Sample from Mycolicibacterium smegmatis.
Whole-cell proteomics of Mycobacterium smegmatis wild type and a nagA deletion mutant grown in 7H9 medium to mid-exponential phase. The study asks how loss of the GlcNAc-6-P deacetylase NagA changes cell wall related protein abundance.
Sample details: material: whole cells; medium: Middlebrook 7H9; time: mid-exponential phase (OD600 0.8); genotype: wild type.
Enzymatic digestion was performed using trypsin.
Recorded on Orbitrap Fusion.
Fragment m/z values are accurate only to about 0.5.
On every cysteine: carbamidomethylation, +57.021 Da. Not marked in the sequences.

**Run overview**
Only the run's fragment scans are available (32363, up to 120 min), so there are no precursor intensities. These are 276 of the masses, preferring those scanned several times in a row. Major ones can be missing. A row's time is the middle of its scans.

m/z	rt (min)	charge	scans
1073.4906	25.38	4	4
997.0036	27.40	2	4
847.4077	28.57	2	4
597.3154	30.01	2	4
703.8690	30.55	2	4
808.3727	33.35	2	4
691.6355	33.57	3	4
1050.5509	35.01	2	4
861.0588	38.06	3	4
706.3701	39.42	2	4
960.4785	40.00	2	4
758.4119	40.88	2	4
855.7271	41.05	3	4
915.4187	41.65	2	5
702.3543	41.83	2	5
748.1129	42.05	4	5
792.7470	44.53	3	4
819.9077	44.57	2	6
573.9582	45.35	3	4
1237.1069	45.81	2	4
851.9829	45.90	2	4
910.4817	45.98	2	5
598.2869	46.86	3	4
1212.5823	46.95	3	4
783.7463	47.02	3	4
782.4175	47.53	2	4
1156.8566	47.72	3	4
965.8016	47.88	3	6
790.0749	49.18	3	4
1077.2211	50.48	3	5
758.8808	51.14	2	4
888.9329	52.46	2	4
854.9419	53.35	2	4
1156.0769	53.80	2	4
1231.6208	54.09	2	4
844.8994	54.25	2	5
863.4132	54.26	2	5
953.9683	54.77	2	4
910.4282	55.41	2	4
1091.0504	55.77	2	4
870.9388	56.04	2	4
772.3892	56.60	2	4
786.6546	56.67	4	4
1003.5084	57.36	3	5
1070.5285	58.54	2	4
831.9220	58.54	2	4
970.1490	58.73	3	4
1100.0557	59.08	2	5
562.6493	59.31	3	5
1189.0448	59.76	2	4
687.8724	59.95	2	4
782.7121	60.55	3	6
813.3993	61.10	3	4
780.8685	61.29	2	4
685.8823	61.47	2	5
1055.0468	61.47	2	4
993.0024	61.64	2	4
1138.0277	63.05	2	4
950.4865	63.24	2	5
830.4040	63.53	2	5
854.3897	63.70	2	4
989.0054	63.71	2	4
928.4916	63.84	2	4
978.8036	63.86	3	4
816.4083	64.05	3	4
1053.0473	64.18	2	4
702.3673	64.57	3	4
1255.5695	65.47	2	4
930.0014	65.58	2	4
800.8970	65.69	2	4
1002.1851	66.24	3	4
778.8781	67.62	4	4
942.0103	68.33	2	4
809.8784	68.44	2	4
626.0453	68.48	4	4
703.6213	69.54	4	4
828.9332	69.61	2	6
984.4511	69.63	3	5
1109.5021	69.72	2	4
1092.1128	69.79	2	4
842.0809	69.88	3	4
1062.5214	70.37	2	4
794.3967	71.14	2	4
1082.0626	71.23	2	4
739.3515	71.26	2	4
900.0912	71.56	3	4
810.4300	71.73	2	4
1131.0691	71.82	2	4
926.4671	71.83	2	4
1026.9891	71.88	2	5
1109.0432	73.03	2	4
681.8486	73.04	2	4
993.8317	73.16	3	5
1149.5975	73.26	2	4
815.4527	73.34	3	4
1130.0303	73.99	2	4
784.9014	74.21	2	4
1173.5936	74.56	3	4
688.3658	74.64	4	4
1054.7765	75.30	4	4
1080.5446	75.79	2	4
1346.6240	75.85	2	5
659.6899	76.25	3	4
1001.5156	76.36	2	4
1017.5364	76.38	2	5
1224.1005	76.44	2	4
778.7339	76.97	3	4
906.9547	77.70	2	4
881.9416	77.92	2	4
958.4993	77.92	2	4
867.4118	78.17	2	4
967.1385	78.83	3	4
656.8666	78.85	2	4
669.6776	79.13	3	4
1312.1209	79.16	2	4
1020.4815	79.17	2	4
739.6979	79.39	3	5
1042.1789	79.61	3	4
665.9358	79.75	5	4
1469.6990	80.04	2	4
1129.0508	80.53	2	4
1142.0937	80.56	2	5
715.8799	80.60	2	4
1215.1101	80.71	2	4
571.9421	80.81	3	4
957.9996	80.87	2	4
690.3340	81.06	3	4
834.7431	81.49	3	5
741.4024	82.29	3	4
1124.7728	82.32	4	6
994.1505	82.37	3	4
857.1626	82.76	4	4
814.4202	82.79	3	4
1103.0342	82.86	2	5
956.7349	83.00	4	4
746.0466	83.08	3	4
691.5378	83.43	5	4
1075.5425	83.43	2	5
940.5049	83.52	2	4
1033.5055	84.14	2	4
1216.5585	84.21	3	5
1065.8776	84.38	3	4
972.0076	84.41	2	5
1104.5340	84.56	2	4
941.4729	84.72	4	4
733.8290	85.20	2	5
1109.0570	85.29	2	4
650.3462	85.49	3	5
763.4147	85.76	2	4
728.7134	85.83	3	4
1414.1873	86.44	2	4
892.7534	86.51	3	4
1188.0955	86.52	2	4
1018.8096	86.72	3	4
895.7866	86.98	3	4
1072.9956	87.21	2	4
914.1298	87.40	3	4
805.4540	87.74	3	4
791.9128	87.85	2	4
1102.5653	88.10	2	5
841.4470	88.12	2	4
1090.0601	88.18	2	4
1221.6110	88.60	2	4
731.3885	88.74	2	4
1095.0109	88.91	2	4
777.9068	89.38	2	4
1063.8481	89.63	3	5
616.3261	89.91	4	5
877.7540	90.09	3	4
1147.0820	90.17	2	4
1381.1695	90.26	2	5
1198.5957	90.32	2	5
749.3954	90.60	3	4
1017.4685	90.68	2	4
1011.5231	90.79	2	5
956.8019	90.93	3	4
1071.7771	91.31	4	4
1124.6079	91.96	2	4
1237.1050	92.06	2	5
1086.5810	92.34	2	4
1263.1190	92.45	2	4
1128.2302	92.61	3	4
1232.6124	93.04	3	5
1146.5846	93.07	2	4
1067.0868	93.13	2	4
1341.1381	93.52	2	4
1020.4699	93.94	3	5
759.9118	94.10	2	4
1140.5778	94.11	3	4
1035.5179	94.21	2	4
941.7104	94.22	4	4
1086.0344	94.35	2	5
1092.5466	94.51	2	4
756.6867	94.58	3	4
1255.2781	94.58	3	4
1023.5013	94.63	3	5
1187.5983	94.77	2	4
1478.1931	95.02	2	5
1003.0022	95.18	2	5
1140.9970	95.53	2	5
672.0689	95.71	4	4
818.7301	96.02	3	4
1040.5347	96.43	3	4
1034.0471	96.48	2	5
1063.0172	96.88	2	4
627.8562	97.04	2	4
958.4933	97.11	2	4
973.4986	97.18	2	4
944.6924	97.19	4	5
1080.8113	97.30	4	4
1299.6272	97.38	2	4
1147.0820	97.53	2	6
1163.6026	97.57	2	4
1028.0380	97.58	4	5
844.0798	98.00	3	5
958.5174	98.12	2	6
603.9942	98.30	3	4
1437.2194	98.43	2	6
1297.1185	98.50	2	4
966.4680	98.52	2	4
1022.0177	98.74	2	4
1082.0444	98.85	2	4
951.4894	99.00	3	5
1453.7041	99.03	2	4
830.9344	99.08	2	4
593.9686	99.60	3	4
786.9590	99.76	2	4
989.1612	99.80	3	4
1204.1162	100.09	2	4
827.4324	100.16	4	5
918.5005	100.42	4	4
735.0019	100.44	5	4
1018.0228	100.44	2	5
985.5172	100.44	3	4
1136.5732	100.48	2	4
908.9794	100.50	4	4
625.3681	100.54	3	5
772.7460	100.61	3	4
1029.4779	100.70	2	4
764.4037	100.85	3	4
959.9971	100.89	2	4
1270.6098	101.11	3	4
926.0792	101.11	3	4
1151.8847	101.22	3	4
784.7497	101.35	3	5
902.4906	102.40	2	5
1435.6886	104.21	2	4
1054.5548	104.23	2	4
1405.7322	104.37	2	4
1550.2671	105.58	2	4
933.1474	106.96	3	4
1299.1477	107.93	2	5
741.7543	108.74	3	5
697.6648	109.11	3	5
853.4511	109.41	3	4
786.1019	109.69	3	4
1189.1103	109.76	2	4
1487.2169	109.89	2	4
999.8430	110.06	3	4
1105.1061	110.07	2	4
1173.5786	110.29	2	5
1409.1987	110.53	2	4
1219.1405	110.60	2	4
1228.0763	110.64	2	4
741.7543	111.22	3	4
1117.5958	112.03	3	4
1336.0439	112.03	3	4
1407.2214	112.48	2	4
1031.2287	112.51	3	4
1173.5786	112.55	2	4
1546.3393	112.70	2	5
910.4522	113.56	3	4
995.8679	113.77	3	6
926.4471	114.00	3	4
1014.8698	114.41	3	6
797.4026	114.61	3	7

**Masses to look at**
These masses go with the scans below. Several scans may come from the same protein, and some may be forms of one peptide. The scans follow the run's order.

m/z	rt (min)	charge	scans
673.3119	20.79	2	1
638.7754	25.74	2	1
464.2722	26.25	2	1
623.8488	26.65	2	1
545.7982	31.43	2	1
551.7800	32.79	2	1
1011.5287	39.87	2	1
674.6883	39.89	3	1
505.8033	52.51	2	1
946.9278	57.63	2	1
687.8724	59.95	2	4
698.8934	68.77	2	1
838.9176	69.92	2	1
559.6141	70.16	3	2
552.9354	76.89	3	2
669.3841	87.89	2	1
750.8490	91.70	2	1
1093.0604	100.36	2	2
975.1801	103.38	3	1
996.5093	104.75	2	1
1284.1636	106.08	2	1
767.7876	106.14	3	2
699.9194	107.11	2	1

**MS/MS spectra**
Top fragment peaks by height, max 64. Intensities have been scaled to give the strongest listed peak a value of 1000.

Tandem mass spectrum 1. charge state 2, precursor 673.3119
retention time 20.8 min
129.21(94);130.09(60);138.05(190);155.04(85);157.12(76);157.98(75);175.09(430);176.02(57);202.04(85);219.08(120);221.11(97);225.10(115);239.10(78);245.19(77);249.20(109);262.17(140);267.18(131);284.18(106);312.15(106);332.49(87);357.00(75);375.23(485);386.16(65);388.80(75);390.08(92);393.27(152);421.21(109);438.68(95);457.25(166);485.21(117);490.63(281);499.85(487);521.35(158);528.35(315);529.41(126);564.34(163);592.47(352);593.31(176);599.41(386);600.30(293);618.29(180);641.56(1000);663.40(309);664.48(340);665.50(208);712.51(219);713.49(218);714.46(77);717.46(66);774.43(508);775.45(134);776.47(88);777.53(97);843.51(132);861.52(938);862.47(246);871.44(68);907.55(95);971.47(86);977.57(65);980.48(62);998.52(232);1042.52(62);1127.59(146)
Explained peaks: 175.09 -> y1, 262.17 -> y2, 375.23 -> y3, 618.29 -> y5, 717.46 -> y6, 774.43 -> y7, 861.52 -> y8, 998.52 -> y9, 499.85 -> y9++, 1127.59 -> y10, 564.34 -> y10++, 219.08 -> b2, 485.21 -> b4, 971.47 -> b9, 157.12 -> y1-H2O, 245.19 -> y2-NH3, 980.48 -> y9-H2O, 457.25 -> a4, 664.48 -> p-H2O++, 775.45 -> y7 13C, 862.47 -> y8 13C
Peptide candidates:
* AM(+15.99)EHSGVQDISR, confident
Protein: Phosphonoacetaldehyde hydrolase (MSMEG_4401, A0R0I8)

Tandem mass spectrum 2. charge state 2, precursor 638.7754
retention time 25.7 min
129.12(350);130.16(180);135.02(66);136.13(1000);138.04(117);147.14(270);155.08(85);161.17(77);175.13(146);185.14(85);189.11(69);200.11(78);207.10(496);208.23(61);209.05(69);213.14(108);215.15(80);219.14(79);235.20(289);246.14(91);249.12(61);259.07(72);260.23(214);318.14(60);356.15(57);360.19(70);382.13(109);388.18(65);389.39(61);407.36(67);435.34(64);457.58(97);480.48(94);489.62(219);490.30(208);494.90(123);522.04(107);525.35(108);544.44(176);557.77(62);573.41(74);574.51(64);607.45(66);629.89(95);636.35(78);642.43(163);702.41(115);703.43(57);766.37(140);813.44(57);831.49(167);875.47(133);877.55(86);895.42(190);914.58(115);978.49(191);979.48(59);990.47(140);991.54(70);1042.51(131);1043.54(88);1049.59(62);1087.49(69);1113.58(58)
Explained peaks: 147.14 -> y1, 260.23 -> y2, 490.30 -> y4, 766.37 -> y6, 895.42 -> y7, 1042.51 -> y8, 522.04 -> y8++, 1113.58 -> y9, 235.20 -> b2, 382.13 -> b3, 129.12 -> y1-H2O, 207.10 -> a2, 629.89 -> p-H2O++, 1043.54 -> y8 13C
Peptide candidates:
* YAM(+15.99)EEM(+15.99)TELK, confident
Protein: Aldehyde Dehydrogenase (MSMEI_2110, I7FAK0)

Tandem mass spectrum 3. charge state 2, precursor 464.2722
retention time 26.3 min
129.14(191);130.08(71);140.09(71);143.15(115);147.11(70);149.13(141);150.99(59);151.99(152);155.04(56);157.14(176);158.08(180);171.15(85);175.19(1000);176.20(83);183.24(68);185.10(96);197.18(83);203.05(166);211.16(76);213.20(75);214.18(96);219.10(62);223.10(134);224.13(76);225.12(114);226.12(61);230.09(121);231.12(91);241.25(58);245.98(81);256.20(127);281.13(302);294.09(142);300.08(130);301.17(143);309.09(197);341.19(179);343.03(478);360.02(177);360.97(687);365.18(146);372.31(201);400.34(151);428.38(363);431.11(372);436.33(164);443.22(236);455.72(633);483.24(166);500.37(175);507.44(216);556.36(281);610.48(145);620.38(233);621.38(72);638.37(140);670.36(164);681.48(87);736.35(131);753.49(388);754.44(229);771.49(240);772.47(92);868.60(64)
Explained peaks: 175.19 -> y1, 500.37 -> y4, 670.36 -> y6, 771.49 -> y7, 428.38 -> b4, 638.37 -> b6, 753.49 -> b7, 157.14 -> y1-H2O, 241.25 -> b2-NH3, 507.44 -> b5-H2O, 620.38 -> b6-H2O, 129.14 -> a1, 400.34 -> a4, 610.48 -> a6, 455.72 -> p-H2O++, 772.47 -> y7 13C
Peptide candidates:
* RTGLPLDR, confident
Protein: Aldehyde Dehydrogenase (MSMEI_2110, I7FAK0)

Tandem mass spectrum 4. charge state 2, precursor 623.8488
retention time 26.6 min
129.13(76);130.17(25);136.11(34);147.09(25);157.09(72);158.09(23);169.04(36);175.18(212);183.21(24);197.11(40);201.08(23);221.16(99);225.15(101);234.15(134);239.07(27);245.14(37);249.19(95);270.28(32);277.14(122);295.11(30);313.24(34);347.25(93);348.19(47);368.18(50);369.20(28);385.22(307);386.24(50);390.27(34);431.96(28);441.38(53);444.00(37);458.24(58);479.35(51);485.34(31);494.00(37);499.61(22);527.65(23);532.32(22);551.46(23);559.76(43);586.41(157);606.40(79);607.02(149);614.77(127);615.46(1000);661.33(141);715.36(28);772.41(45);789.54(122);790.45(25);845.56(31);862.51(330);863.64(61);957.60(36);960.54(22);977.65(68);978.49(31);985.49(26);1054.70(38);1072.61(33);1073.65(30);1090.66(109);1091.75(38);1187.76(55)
Explained peaks: 175.18 -> y1, 458.24 -> y4, 586.41 -> y5, 715.36 -> y6, 862.51 -> y7, 431.96 -> y7++, 977.65 -> y8, 1090.66 -> y9, 270.28 -> b2, 385.22 -> b3, 532.32 -> b4, 661.33 -> b5, 789.54 -> b6, 985.49 -> b8, 157.09 -> y1-H2O, 245.14 -> y2-NH3, 441.38 -> y4-NH3, 845.56 -> y7-NH3, 960.54 -> y8-NH3, 368.18 -> b3-NH3, 772.41 -> b6-NH3, 1054.70 -> b9-H2O, 129.13 -> a1, 957.60 -> a8, 614.77 -> p-H2O++, 386.24 -> b3 13C, 790.45 -> b6 13C, 863.64 -> y7 13C, 978.49 -> y8 13C, 1091.75 -> y9 13C
Peptide candidates:
* RLDFEKPVSR, confident
Protein: Nitroreductase (MSMEI_1596, I7G631)

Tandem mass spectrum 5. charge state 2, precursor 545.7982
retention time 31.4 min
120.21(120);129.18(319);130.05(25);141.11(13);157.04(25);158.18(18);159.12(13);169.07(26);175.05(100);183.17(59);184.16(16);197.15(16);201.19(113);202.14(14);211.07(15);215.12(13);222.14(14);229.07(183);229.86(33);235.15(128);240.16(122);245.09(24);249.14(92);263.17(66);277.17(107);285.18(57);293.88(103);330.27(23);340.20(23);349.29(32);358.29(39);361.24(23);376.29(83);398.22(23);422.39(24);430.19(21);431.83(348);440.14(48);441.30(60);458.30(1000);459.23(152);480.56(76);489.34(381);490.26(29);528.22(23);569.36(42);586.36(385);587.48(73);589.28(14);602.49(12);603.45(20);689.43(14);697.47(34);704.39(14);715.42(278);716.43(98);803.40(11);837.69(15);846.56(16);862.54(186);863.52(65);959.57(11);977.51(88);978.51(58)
Against scan 4, this peptide measures about 156.10 Da lighter. Shared peaks include that scan's y1, y4, y5, y6, y7, y7++ and y8. Shifted by that mass: scan 4's b3 to 229.07 (b2 here), b4 to 376.29 (b3 here).
Explained peaks: 175.05 -> y1, 361.24 -> y3, 458.30 -> y4, 586.36 -> y5, 293.88 -> y5++, 715.42 -> y6, 862.54 -> y7, 431.83 -> y7++, 977.51 -> y8, 489.34 -> y8++, 229.07 -> b2, 376.29 -> b3, 157.04 -> y1-H2O, 245.09 -> y2-NH3, 441.30 -> y4-NH3, 569.36 -> y5-NH3, 697.47 -> y6-H2O, 201.19 -> a2, 120.21 -> F immonium, 459.23 -> y4 13C, 587.48 -> y5 13C, 716.43 -> y6 13C, 863.52 -> y7 13C, 978.51 -> y8 13C
Peptide candidates:
* LDFEKPVSR, confident
Protein: Nitroreductase (MSMEI_1596, I7G631)

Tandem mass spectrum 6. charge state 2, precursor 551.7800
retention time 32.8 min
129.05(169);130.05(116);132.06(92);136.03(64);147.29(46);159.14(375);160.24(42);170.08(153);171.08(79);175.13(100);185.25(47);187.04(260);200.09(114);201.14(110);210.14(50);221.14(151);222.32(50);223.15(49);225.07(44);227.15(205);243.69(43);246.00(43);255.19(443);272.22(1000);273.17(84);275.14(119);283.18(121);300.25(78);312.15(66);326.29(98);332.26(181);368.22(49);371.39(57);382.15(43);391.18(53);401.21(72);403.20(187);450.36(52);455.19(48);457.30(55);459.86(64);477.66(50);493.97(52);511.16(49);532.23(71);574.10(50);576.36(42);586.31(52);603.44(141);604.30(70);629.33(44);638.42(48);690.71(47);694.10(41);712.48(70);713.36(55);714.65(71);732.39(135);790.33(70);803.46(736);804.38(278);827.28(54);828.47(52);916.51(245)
Explained peaks: 147.29 -> y1, 275.14 -> y3, 332.26 -> y4, 403.20 -> y5, 532.23 -> y6, 603.44 -> y7, 732.39 -> y8, 803.46 -> y9, 916.51 -> y10, 300.25 -> b2, 371.39 -> b3, 828.47 -> b8, 129.05 -> y1-H2O, 200.09 -> y2-H2O, 586.31 -> y7-NH3, 283.18 -> b2-NH3, 272.22 -> a2, 604.30 -> y7 13C, 804.38 -> y9 13C
Peptide candidates:
* WIAEAEAGGAK, confident
Protein: Aldehyde Dehydrogenase (MSMEI_2110, I7FAK0)

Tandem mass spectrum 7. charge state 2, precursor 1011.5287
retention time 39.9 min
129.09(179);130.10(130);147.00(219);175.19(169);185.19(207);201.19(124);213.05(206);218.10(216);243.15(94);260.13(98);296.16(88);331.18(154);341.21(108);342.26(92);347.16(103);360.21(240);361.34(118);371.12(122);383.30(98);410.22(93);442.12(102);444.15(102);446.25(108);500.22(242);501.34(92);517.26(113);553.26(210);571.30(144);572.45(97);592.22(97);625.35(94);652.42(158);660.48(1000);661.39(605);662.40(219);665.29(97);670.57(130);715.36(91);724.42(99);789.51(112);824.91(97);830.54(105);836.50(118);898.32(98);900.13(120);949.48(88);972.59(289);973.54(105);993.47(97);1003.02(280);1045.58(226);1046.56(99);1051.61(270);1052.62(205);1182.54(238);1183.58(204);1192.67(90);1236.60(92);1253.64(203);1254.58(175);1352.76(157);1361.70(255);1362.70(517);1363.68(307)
Explained peaks: 147.00 -> y1, 218.10 -> y2, 331.18 -> y3, 446.25 -> y4, 517.26 -> y5, 830.54 -> y8, 1045.58 -> y11, 1182.54 -> y12, 1253.64 -> y13, 1352.76 -> y14, 213.05 -> b2, 571.30 -> b5, 670.57 -> b6, 1192.67 -> b12, 129.09 -> y1-H2O, 201.19 -> y2-NH3, 500.22 -> y5-NH3, 715.36 -> y7-H2O, 1236.60 -> y13-NH3, 553.26 -> b5-H2O, 652.42 -> b6-H2O, 185.19 -> a2, 442.12 -> a4, 949.48 -> a9, 501.34 -> y5-NH3 13C, 1046.56 -> y11 13C, 1183.58 -> y12 13C, 1254.58 -> y13 13C
Peptide candidates:
* VLEQTVVAHGGTPSEADIAK, confident
Protein: Phosphonoacetaldehyde hydrolase (MSMEG_4401, A0R0I8)

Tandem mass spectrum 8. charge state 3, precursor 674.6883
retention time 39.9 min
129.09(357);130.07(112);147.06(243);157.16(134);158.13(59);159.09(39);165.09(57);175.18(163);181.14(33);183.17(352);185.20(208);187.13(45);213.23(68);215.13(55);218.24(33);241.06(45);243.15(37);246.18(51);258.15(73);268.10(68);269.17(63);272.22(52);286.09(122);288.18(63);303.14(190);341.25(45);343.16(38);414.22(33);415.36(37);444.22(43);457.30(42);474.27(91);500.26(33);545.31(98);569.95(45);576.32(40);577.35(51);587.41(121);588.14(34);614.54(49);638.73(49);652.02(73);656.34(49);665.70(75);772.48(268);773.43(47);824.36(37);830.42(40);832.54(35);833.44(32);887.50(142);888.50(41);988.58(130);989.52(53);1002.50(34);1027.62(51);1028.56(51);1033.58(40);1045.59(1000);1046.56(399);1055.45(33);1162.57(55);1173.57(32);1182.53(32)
The same neutral mass as scan 7, at another charge and at about the same time. Shared peaks include that scan's b2, y1, y2, y8, y11 and y12.
Explained peaks: 147.06 -> y1, 218.24 -> y2, 830.42 -> y8, 988.58 -> y10, 1045.59 -> y11, 1182.53 -> y12, 213.23 -> b2, 286.09 -> b5++, 129.09 -> y1-H2O, 185.20 -> a2, 989.52 -> y10 13C, 1046.56 -> y11 13C
Peptide candidates:
* VLEQTVVAHGGTPSEADIAK, probable
Protein: Phosphonoacetaldehyde hydrolase (MSMEG_4401, A0R0I8)

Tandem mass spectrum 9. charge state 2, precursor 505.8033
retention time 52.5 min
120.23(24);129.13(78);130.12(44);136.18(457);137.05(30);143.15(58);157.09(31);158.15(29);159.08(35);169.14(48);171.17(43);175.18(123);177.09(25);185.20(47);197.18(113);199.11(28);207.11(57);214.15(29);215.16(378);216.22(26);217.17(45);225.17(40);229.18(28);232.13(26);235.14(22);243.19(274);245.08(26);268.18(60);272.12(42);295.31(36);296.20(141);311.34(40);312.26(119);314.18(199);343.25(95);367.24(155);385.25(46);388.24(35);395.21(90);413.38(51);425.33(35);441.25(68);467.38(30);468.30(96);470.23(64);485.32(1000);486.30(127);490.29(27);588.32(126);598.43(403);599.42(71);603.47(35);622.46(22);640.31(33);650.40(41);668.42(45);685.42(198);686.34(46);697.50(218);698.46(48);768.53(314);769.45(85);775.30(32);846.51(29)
Explained peaks: 175.18 -> y1, 232.13 -> y2, 388.24 -> y4, 485.32 -> y5, 598.43 -> y6, 697.50 -> y7, 768.53 -> y8, 243.19 -> b2, 314.18 -> b3, 413.38 -> b4, 214.15 -> y2-H2O, 468.30 -> y5-NH3, 225.17 -> b2-H2O, 296.20 -> b3-H2O, 395.21 -> b4-H2O, 215.16 -> a2, 385.25 -> a4, 486.30 -> y5 13C, 599.42 -> y6 13C, 698.46 -> y7 13C, 769.45 -> y8 13C
Peptide candidates:
* ELAVIPVGGR, confident
Protein: Aldehyde Dehydrogenase (MSMEI_2110, I7FAK0)

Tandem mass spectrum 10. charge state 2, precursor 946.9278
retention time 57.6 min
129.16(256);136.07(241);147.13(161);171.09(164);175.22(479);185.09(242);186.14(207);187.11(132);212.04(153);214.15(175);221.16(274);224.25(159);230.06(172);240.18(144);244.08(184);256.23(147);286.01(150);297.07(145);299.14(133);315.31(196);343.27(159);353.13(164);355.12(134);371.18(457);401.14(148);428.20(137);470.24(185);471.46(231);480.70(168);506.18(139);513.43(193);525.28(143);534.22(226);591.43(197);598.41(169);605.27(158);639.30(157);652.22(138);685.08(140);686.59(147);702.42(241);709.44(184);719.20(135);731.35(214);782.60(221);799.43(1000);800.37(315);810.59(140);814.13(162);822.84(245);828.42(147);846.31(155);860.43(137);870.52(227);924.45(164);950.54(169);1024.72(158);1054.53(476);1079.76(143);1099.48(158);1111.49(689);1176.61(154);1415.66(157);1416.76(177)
Explained peaks: 175.22 -> y1, 605.27 -> y5, 702.42 -> y6, 799.43 -> y7, 870.52 -> y8, 1054.53 -> y10, 1111.49 -> y11, 221.16 -> a2, 591.43 -> a6, 136.07 -> Y immonium, 800.37 -> y7 13C
Peptide candidates:
* TFPGSEYGPSAPPPSMDR, probable
Protein: Conserved membrane protein (MSMEI_6246, I7GAS2)

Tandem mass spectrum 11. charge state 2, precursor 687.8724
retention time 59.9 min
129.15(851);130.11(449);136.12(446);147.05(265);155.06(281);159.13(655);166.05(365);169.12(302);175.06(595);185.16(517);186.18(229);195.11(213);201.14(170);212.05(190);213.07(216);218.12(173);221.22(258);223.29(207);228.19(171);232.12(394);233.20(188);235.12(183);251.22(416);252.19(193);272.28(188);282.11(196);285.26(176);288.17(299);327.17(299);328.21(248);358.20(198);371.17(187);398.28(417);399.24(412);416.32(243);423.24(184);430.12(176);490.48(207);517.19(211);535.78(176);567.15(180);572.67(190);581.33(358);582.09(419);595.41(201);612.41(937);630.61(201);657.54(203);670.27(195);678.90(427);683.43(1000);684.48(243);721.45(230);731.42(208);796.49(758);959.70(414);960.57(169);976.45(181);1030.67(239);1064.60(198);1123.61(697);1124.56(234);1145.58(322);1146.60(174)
Explained peaks: 175.06 -> y1, 288.17 -> y2, 612.41 -> y5, 683.43 -> y6, 796.49 -> y7, 959.70 -> y8, 1030.67 -> y9, 1145.58 -> y10, 398.28 -> y3-H2O, 595.41 -> y5-NH3, 212.05 -> b2-H2O, 213.07 -> b2-NH3, 327.17 -> b3-H2O, 416.32 -> y3 or b4, 678.90 -> p-H2O++, 136.12 -> Y immonium, 684.48 -> y6 13C, 960.57 -> y8 13C, 1146.60 -> y10 13C
Peptide candidates:
* QTDAYLAPVQLR, confident
Protein: Conserved membrane protein (MSMEI_6246, I7GAS2)

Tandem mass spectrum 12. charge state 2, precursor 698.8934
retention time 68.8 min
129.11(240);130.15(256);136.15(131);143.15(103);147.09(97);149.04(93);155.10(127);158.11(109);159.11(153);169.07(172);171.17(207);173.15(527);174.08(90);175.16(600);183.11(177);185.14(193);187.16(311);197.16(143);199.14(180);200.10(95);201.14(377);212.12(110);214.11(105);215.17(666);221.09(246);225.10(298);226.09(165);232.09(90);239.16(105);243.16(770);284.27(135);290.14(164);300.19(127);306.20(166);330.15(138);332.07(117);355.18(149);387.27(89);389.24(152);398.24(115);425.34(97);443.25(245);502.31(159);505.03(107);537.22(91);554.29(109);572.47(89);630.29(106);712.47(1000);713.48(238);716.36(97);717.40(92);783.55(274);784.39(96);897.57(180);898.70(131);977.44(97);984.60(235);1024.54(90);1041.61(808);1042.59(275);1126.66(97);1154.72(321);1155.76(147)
Explained peaks: 175.16 -> y1, 290.14 -> y2, 389.24 -> y3, 502.31 -> y4, 712.47 -> y6, 783.55 -> y7, 897.57 -> y8, 984.60 -> y9, 1041.61 -> y10, 1154.72 -> y11, 243.16 -> b2, 158.11 -> y1-NH3, 1024.54 -> y10-NH3, 225.10 -> b2-H2O, 215.17 -> a2, 713.48 -> y6 13C, 784.39 -> y7 13C, 898.70 -> y8 13C, 1042.59 -> y10 13C, 1155.76 -> y11 13C
Peptide candidates:
* LELGSNAPLIVDR, confident
Protein: Aldehyde Dehydrogenase (MSMEI_2110, I7FAK0)

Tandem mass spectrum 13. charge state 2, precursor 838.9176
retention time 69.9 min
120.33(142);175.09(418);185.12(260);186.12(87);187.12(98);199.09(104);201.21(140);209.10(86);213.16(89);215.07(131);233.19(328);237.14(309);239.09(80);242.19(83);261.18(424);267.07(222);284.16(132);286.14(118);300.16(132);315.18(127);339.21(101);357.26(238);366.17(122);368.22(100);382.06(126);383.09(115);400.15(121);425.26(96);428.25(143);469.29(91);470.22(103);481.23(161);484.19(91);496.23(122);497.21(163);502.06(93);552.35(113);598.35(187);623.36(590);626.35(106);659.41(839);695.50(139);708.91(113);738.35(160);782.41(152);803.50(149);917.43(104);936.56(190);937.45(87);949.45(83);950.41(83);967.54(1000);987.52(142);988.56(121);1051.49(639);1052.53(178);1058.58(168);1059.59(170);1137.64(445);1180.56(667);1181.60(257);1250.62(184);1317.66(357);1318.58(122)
Explained peaks: 175.09 -> y1, 552.35 -> y4, 623.36 -> y5, 738.35 -> y6, 936.56 -> y8, 1051.49 -> y9, 1180.56 -> y10, 1317.66 -> y11, 659.41 -> y11++, 708.91 -> y12++, 782.41 -> y13++, 261.18 -> b2, 497.21 -> b4, 626.35 -> b5, 470.22 -> b8++, 286.14 -> y2-H2O, 233.19 -> a2, 469.29 -> a4, 598.35 -> a5, 937.45 -> y8 13C, 1052.53 -> y9 13C, 1181.60 -> y10 13C, 1318.58 -> y11 13C
Peptide candidates:
* IFVHEDVVDAFTER, confident
Protein: Aldehyde Dehydrogenase (MSMEI_2110, I7FAK0)

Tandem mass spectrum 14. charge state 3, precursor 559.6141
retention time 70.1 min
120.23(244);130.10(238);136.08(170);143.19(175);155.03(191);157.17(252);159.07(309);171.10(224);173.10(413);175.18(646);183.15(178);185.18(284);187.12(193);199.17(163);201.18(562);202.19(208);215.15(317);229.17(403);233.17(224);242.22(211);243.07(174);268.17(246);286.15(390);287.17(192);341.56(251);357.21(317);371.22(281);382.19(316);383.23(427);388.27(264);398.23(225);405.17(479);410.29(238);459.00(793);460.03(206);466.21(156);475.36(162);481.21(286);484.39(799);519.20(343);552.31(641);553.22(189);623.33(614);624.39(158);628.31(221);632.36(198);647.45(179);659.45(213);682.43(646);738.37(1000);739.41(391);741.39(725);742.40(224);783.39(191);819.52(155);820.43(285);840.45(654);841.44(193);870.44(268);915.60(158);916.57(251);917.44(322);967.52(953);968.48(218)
Same neutral mass as scan 13, in a different charge state and at about the same time. Shared peaks include that scan's y1, y4, y5, y6 and y11++.
Explained peaks: 175.18 -> y1, 405.17 -> y3, 552.31 -> y4, 623.33 -> y5, 738.37 -> y6, 659.45 -> y11++, 741.39 -> b6, 371.22 -> b6++, 840.45 -> b7, 157.17 -> y1-H2O, 820.43 -> y7-NH3, 233.17 -> a2, 120.23 -> F immonium, 553.22 -> y4 13C, 624.39 -> y5 13C, 739.41 -> y6 13C, 742.40 -> b6 13C, 841.44 -> b7 13C
Peptide candidates:
* IFVHEDVVDAFTER, confident
Protein: Aldehyde Dehydrogenase (MSMEI_2110, I7FAK0)

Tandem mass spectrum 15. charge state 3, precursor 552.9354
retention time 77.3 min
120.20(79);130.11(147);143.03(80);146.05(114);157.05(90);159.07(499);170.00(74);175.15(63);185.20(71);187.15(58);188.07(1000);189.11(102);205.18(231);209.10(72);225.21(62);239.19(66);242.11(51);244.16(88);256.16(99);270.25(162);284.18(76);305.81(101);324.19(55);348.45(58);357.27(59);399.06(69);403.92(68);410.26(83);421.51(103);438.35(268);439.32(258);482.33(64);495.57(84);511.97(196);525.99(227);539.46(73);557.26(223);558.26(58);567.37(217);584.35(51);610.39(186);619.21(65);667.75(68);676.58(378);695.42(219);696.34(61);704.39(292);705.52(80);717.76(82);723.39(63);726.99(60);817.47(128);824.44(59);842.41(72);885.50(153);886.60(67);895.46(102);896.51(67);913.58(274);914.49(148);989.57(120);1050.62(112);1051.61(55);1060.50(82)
Explained peaks: 205.18 -> y1, 270.25 -> b2, 438.35 -> b4, 567.37 -> b5, 284.18 -> b5++, 695.42 -> b6, 348.45 -> b6++, 842.41 -> b7, 913.58 -> b8, 1050.62 -> b9, 525.99 -> b9++, 676.58 -> b11++, 726.99 -> b12++, 187.15 -> y1-H2O, 120.20 -> F immonium, 159.07 -> W immonium, 696.34 -> b6 13C, 914.49 -> b8 13C, 1051.61 -> b9 13C
Peptide candidates:
* RLPAEQFAHWDTW, confident
Protein: Nitroreductase (MSMEI_1596, I7G631)

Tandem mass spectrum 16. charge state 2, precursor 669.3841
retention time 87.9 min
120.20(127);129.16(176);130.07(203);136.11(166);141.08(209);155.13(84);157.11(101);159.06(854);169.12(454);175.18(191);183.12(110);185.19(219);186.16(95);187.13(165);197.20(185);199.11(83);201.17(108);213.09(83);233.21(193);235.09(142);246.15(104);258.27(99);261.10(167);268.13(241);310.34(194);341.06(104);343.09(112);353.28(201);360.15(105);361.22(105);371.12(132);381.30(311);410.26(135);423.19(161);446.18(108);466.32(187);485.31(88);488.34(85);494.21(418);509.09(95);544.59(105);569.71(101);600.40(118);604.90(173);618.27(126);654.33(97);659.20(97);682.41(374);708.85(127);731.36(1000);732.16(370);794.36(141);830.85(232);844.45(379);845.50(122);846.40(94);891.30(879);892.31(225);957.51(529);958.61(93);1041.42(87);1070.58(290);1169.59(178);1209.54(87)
Explained peaks: 175.18 -> y1, 361.22 -> y3, 731.36 -> y6, 844.45 -> y7, 957.51 -> y8, 1070.58 -> y9, 1169.59 -> y10, 169.12 -> b2, 268.13 -> b3, 381.30 -> b4, 494.21 -> b5, 157.11 -> y1-H2O, 141.08 -> a2, 353.28 -> a4, 466.32 -> a5, 732.16 -> y6 13C, 845.50 -> y7 13C, 958.61 -> y8 13C
Peptide candidates:
* APVLLIPCLEGR, confident
Protein: Nitroreductase (MSMEI_1596, I7G631)

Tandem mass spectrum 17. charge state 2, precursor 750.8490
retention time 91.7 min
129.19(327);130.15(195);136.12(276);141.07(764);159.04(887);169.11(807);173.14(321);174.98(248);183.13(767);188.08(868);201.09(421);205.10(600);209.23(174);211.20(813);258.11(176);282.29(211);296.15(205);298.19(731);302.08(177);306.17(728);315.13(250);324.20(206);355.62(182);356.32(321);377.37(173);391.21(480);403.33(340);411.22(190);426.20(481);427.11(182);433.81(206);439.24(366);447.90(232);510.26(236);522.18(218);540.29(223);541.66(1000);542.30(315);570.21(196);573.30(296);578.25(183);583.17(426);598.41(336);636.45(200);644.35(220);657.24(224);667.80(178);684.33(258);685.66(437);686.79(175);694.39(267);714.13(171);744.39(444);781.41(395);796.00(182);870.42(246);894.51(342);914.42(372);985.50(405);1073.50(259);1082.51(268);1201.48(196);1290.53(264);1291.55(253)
Against scan 15, the neutral mass is about 156.10 Da lighter. Shared peaks include scan 15's y1. Shifted by that mass, divided by the ion's charge: that scan's b4 to 282.29 (b3 here), b5 to 411.22 (b4 here), b9 to 894.51 (b8 here), b9++ to 447.90 (b8++ here), b11++ to 598.41 (b10++ here).
Explained peaks: 205.10 -> y1, 306.17 -> y2, 744.39 -> y5, 1290.53 -> y10, 694.39 -> y11++, 211.20 -> b2, 282.29 -> b3, 411.22 -> b4, 894.51 -> b8, 447.90 -> b8++, 598.41 -> b10++, 1073.50 -> y8-NH3, 1201.48 -> y9-H2O, 522.18 -> b5-NH3, 183.13 -> a2, 159.04 -> W immonium, 1291.55 -> y10 13C
Peptide candidates:
* LPAEQFAHWDTW, confident
Protein: Nitroreductase (MSMEI_1596, I7G631)

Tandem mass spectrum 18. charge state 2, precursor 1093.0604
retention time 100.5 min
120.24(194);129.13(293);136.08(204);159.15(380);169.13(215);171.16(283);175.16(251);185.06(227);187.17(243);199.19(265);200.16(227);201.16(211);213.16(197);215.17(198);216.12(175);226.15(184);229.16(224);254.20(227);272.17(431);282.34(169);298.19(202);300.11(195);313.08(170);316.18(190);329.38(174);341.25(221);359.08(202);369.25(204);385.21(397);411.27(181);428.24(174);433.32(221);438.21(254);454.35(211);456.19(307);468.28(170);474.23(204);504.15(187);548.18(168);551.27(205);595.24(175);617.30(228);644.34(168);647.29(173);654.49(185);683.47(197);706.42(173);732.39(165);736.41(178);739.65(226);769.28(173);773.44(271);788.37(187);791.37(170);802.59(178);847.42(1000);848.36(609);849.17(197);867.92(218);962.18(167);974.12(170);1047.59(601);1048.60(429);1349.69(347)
Explained peaks: 175.16 -> y1, 847.42 -> y8, 1047.59 -> y10, 474.23 -> b5, 732.39 -> y7-H2O, 171.16 -> b2-H2O, 272.17 -> b3-H2O, 385.21 -> b4-H2O, 456.19 -> b5-H2O, 136.08 -> Y immonium, 159.15 -> W immonium, 848.36 -> y8 13C, 1048.60 -> y10 13C
Peptide candidates:
* STTLALSYSTISLPSWSAGSR, possible
Protein: Conserved membrane protein (MSMEI_6246, I7GAS2), if the peptide is right

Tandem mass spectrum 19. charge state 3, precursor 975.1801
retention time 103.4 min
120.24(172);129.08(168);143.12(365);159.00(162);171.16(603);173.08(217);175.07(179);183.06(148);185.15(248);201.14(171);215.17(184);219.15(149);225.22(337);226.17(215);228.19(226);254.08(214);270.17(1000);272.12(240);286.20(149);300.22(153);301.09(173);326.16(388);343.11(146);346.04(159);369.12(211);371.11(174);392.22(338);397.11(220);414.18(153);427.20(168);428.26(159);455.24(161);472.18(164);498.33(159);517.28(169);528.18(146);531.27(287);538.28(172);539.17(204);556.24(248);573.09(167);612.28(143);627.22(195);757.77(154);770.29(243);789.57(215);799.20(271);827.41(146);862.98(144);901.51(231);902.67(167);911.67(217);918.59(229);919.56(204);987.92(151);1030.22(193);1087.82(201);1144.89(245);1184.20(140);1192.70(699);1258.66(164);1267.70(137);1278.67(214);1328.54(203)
Explained peaks: 531.27 -> y4, 901.51 -> y8, 757.77 -> y14++, 171.16 -> b2, 270.17 -> b3, 369.12 -> b4, 129.08 -> y1-H2O, 827.41 -> y7-NH3, 143.12 -> a2, 902.67 -> y8 13C
Peptide candidates:
* GLVVGDPLDETVDVSAVINEGEAIRVEK, probable
Protein: Aldehyde Dehydrogenase (MSMEI_2110, I7FAK0)

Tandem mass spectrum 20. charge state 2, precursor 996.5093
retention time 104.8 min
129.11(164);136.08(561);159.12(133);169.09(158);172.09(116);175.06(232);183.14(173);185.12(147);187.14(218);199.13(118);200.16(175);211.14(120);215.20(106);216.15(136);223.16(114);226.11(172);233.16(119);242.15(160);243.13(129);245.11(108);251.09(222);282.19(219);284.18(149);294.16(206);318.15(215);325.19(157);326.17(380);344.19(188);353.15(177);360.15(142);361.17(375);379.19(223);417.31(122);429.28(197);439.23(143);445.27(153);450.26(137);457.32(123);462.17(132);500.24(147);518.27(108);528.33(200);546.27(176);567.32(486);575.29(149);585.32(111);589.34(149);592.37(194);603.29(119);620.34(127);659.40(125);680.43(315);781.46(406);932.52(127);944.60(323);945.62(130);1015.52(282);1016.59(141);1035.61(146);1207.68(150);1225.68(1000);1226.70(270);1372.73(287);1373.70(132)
Explained peaks: 294.16 -> y2, 567.32 -> y5, 680.43 -> y6, 781.46 -> y7, 944.60 -> y8, 1015.52 -> y9, 1225.68 -> y11, 1372.73 -> y12, 251.09 -> b2, 379.19 -> b3, 450.26 -> b4, 620.34 -> b6, 129.11 -> y1-H2O, 1207.68 -> y11-H2O, 233.16 -> b2-H2O, 361.17 -> b3-H2O, 603.29 -> b6-NH3, 223.16 -> a2, 592.37 -> a6, 945.62 -> y8 13C, 1016.59 -> y9 13C, 1226.70 -> y11 13C, 1373.70 -> y12 13C
Peptide candidates:
* YSQAGLFPIAYTIGTDFK, confident
Protein: Nitroreductase (MSMEI_1596, I7G631)

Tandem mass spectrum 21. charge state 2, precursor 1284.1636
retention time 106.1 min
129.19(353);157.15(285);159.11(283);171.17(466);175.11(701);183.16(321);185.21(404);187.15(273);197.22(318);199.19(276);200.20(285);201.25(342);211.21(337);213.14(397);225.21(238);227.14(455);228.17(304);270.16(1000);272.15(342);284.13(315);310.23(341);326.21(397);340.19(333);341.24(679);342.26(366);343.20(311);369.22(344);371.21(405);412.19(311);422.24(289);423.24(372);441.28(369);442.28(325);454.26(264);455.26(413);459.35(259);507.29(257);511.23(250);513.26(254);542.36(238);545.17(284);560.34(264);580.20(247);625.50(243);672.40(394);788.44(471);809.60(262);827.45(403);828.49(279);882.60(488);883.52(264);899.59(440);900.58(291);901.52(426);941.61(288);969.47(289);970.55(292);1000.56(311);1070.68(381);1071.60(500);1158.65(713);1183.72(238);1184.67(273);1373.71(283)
Relative to scan 19, the neutral mass is about 356.21 Da lighter. Recurring here: that scan's b2, b3 and b4. Shifted by that mass: that scan's y4 to 175.11 (y1 here).
Explained peaks: 175.11 -> y1, 788.44 -> y7, 901.52 -> y8, 1000.56 -> y9, 1071.60 -> y10, 1158.65 -> y11, 171.17 -> b2, 270.16 -> b3, 369.22 -> b4, 157.15 -> y1-H2O, 513.26 -> a6, 341.24 -> y3-H2O or a4
Peptide candidates:
* GLVVGDPLDETVDVSAVINEGEAIR, probable
Protein: Aldehyde Dehydrogenase (MSMEI_2110, I7FAK0)

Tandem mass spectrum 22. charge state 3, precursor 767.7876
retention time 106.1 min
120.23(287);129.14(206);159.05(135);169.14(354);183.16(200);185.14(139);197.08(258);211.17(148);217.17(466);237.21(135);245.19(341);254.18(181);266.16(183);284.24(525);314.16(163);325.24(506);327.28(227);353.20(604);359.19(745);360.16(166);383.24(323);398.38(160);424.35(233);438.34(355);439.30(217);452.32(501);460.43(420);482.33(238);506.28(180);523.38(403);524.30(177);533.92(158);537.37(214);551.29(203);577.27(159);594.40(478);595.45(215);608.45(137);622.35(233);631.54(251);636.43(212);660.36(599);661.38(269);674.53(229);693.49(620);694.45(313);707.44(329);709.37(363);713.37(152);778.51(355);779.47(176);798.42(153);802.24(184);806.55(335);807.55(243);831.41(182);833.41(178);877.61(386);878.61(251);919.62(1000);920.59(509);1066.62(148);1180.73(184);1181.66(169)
Explained peaks: 284.24 -> y2, 383.24 -> y3, 482.33 -> y4, 595.45 -> y5, 709.37 -> y6, 919.62 -> y8, 460.43 -> y8++, 1066.62 -> y9, 533.92 -> y9++, 1180.73 -> y10, 713.37 -> y12++, 197.08 -> b2, 353.20 -> b4, 452.32 -> b5, 551.29 -> b6, 622.35 -> b7, 693.49 -> b8, 806.55 -> b9, 877.61 -> b10, 129.14 -> y1-H2O, 266.16 -> y2-H2O, 169.14 -> a2, 424.35 -> a5, 120.23 -> F immonium, 694.45 -> b8 13C, 878.61 -> b10 13C, 920.59 -> y8 13C, 1181.66 -> y10 13C
Peptide candidates:
* VPVGVVAAIAPFNFPLNLVVHK, confident
Protein: Aldehyde Dehydrogenase (MSMEI_2110, I7FAK0)

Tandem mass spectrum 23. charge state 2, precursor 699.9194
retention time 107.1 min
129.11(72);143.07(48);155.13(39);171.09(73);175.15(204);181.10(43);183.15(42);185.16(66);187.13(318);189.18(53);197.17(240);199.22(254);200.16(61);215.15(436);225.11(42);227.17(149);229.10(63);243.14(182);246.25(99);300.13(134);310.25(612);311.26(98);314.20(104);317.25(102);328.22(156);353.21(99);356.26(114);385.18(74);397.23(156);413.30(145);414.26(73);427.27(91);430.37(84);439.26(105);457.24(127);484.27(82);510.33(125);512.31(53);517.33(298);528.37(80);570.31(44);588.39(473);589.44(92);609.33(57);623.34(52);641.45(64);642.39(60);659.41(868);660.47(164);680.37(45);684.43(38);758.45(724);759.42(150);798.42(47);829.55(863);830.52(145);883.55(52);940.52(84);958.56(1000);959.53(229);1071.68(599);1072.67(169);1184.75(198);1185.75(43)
Explained peaks: 175.15 -> y1, 246.25 -> y2, 317.25 -> y3, 430.37 -> y4, 517.33 -> y5, 588.39 -> y6, 659.41 -> y7, 758.45 -> y8, 829.55 -> y9, 958.56 -> y10, 1071.68 -> y11, 1184.75 -> y12, 215.15 -> b2, 328.22 -> b3, 641.45 -> b6, 229.10 -> y2-NH3, 940.52 -> y10-H2O, 197.17 -> b2-H2O, 310.25 -> b3-H2O, 623.34 -> b6-H2O, 187.13 -> a2, 300.13 -> y3-NH3 or a3, 413.30 -> a4 or y4-NH3, 589.44 -> y6 13C, 660.47 -> y7 13C, 759.42 -> y8 13C, 830.52 -> y9 13C, 959.53 -> y10 13C, 1072.67 -> y11 13C, 1185.75 -> y12 13C
Peptide candidates:
* LTILEAVAASIAAR, confident
Protein: Aldehyde Dehydrogenase (MSMEI_2110, I7FAK0)

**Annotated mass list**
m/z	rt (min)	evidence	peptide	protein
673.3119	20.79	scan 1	AM(+15.99)EHSGVQDISR	Phosphonoacetaldehyde hydrolase (A0R0I8)
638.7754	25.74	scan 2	YAM(+15.99)EEM(+15.99)TELK	Aldehyde Dehydrogenase (I7FAK0)
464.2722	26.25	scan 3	RTGLPLDR	Aldehyde Dehydrogenase (I7FAK0)
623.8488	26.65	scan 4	RLDFEKPVSR	Nitroreductase (I7G631)
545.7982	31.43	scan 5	LDFEKPVSR	Nitroreductase (I7G631)
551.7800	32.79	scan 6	WIAEAEAGGAK	Aldehyde Dehydrogenase (I7FAK0)
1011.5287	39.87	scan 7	VLEQTVVAHGGTPSEADIAK	Phosphonoacetaldehyde hydrolase (A0R0I8)
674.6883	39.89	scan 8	VLEQTVVAHGGTPSEADIAK	Phosphonoacetaldehyde hydrolase (A0R0I8)
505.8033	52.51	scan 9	ELAVIPVGGR	Aldehyde Dehydrogenase (I7FAK0)
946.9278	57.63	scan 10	TFPGSEYGPSAPPPSMDR	Conserved membrane protein (I7GAS2)
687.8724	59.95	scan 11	QTDAYLAPVQLR	Conserved membrane protein (I7GAS2)
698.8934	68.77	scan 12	LELGSNAPLIVDR	Aldehyde Dehydrogenase (I7FAK0)
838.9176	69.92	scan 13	IFVHEDVVDAFTER	Aldehyde Dehydrogenase (I7FAK0)
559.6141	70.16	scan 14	IFVHEDVVDAFTER	Aldehyde Dehydrogenase (I7FAK0)
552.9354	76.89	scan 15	RLPAEQFAHWDTW	Nitroreductase (I7G631)
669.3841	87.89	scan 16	APVLLIPCLEGR	Nitroreductase (I7G631)
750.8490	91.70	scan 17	LPAEQFAHWDTW	Nitroreductase (I7G631)
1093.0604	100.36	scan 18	STTLALSYSTISLPSWSAGSR (uncertain)	Conserved membrane protein (I7GAS2), if the peptide is right
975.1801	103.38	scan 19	GLVVGDPLDETVDVSAVINEGEAIRVEK	Aldehyde Dehydrogenase (I7FAK0)
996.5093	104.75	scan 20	YSQAGLFPIAYTIGTDFK	Nitroreductase (I7G631)
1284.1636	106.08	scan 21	GLVVGDPLDETVDVSAVINEGEAIR	Aldehyde Dehydrogenase (I7FAK0)
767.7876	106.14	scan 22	VPVGVVAAIAPFNFPLNLVVHK	Aldehyde Dehydrogenase (I7FAK0)
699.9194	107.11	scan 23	LTILEAVAASIAAR	Aldehyde Dehydrogenase (I7FAK0)

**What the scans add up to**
- Scans 1, 7 and 8: 2 peptides of Phosphonoacetaldehyde hydrolase (MSMEG_4401, A0R0I8). These scans cover residues 37-56 and 166-177 of its 241 residues.
- Scans 2, 3, 6, 9, 12, 13, 14, 19, 21, 22 and 23: 10 peptides of Aldehyde Dehydrogenase (MSMEI_2110, I7FAK0). These scans cover residues 39-48, 63-70, 72-85, 148-169, 255-267, 296-309, 316-354 and 466-475 of its 480 residues.
- Scans 4, 5, 15, 16, 17 and 20: 6 peptides of Nitroreductase (MSMEI_1596, I7G631). These scans cover residues 20-29, 109-120, 180-197 and 201-213 of its 213 residues.
- Scans 10 and 11: 2 peptides of Conserved membrane protein (MSMEI_6246, I7GAS2). These scans cover residues 145-162 and 299-310 of its 509 residues. Scan 18 may belong here too.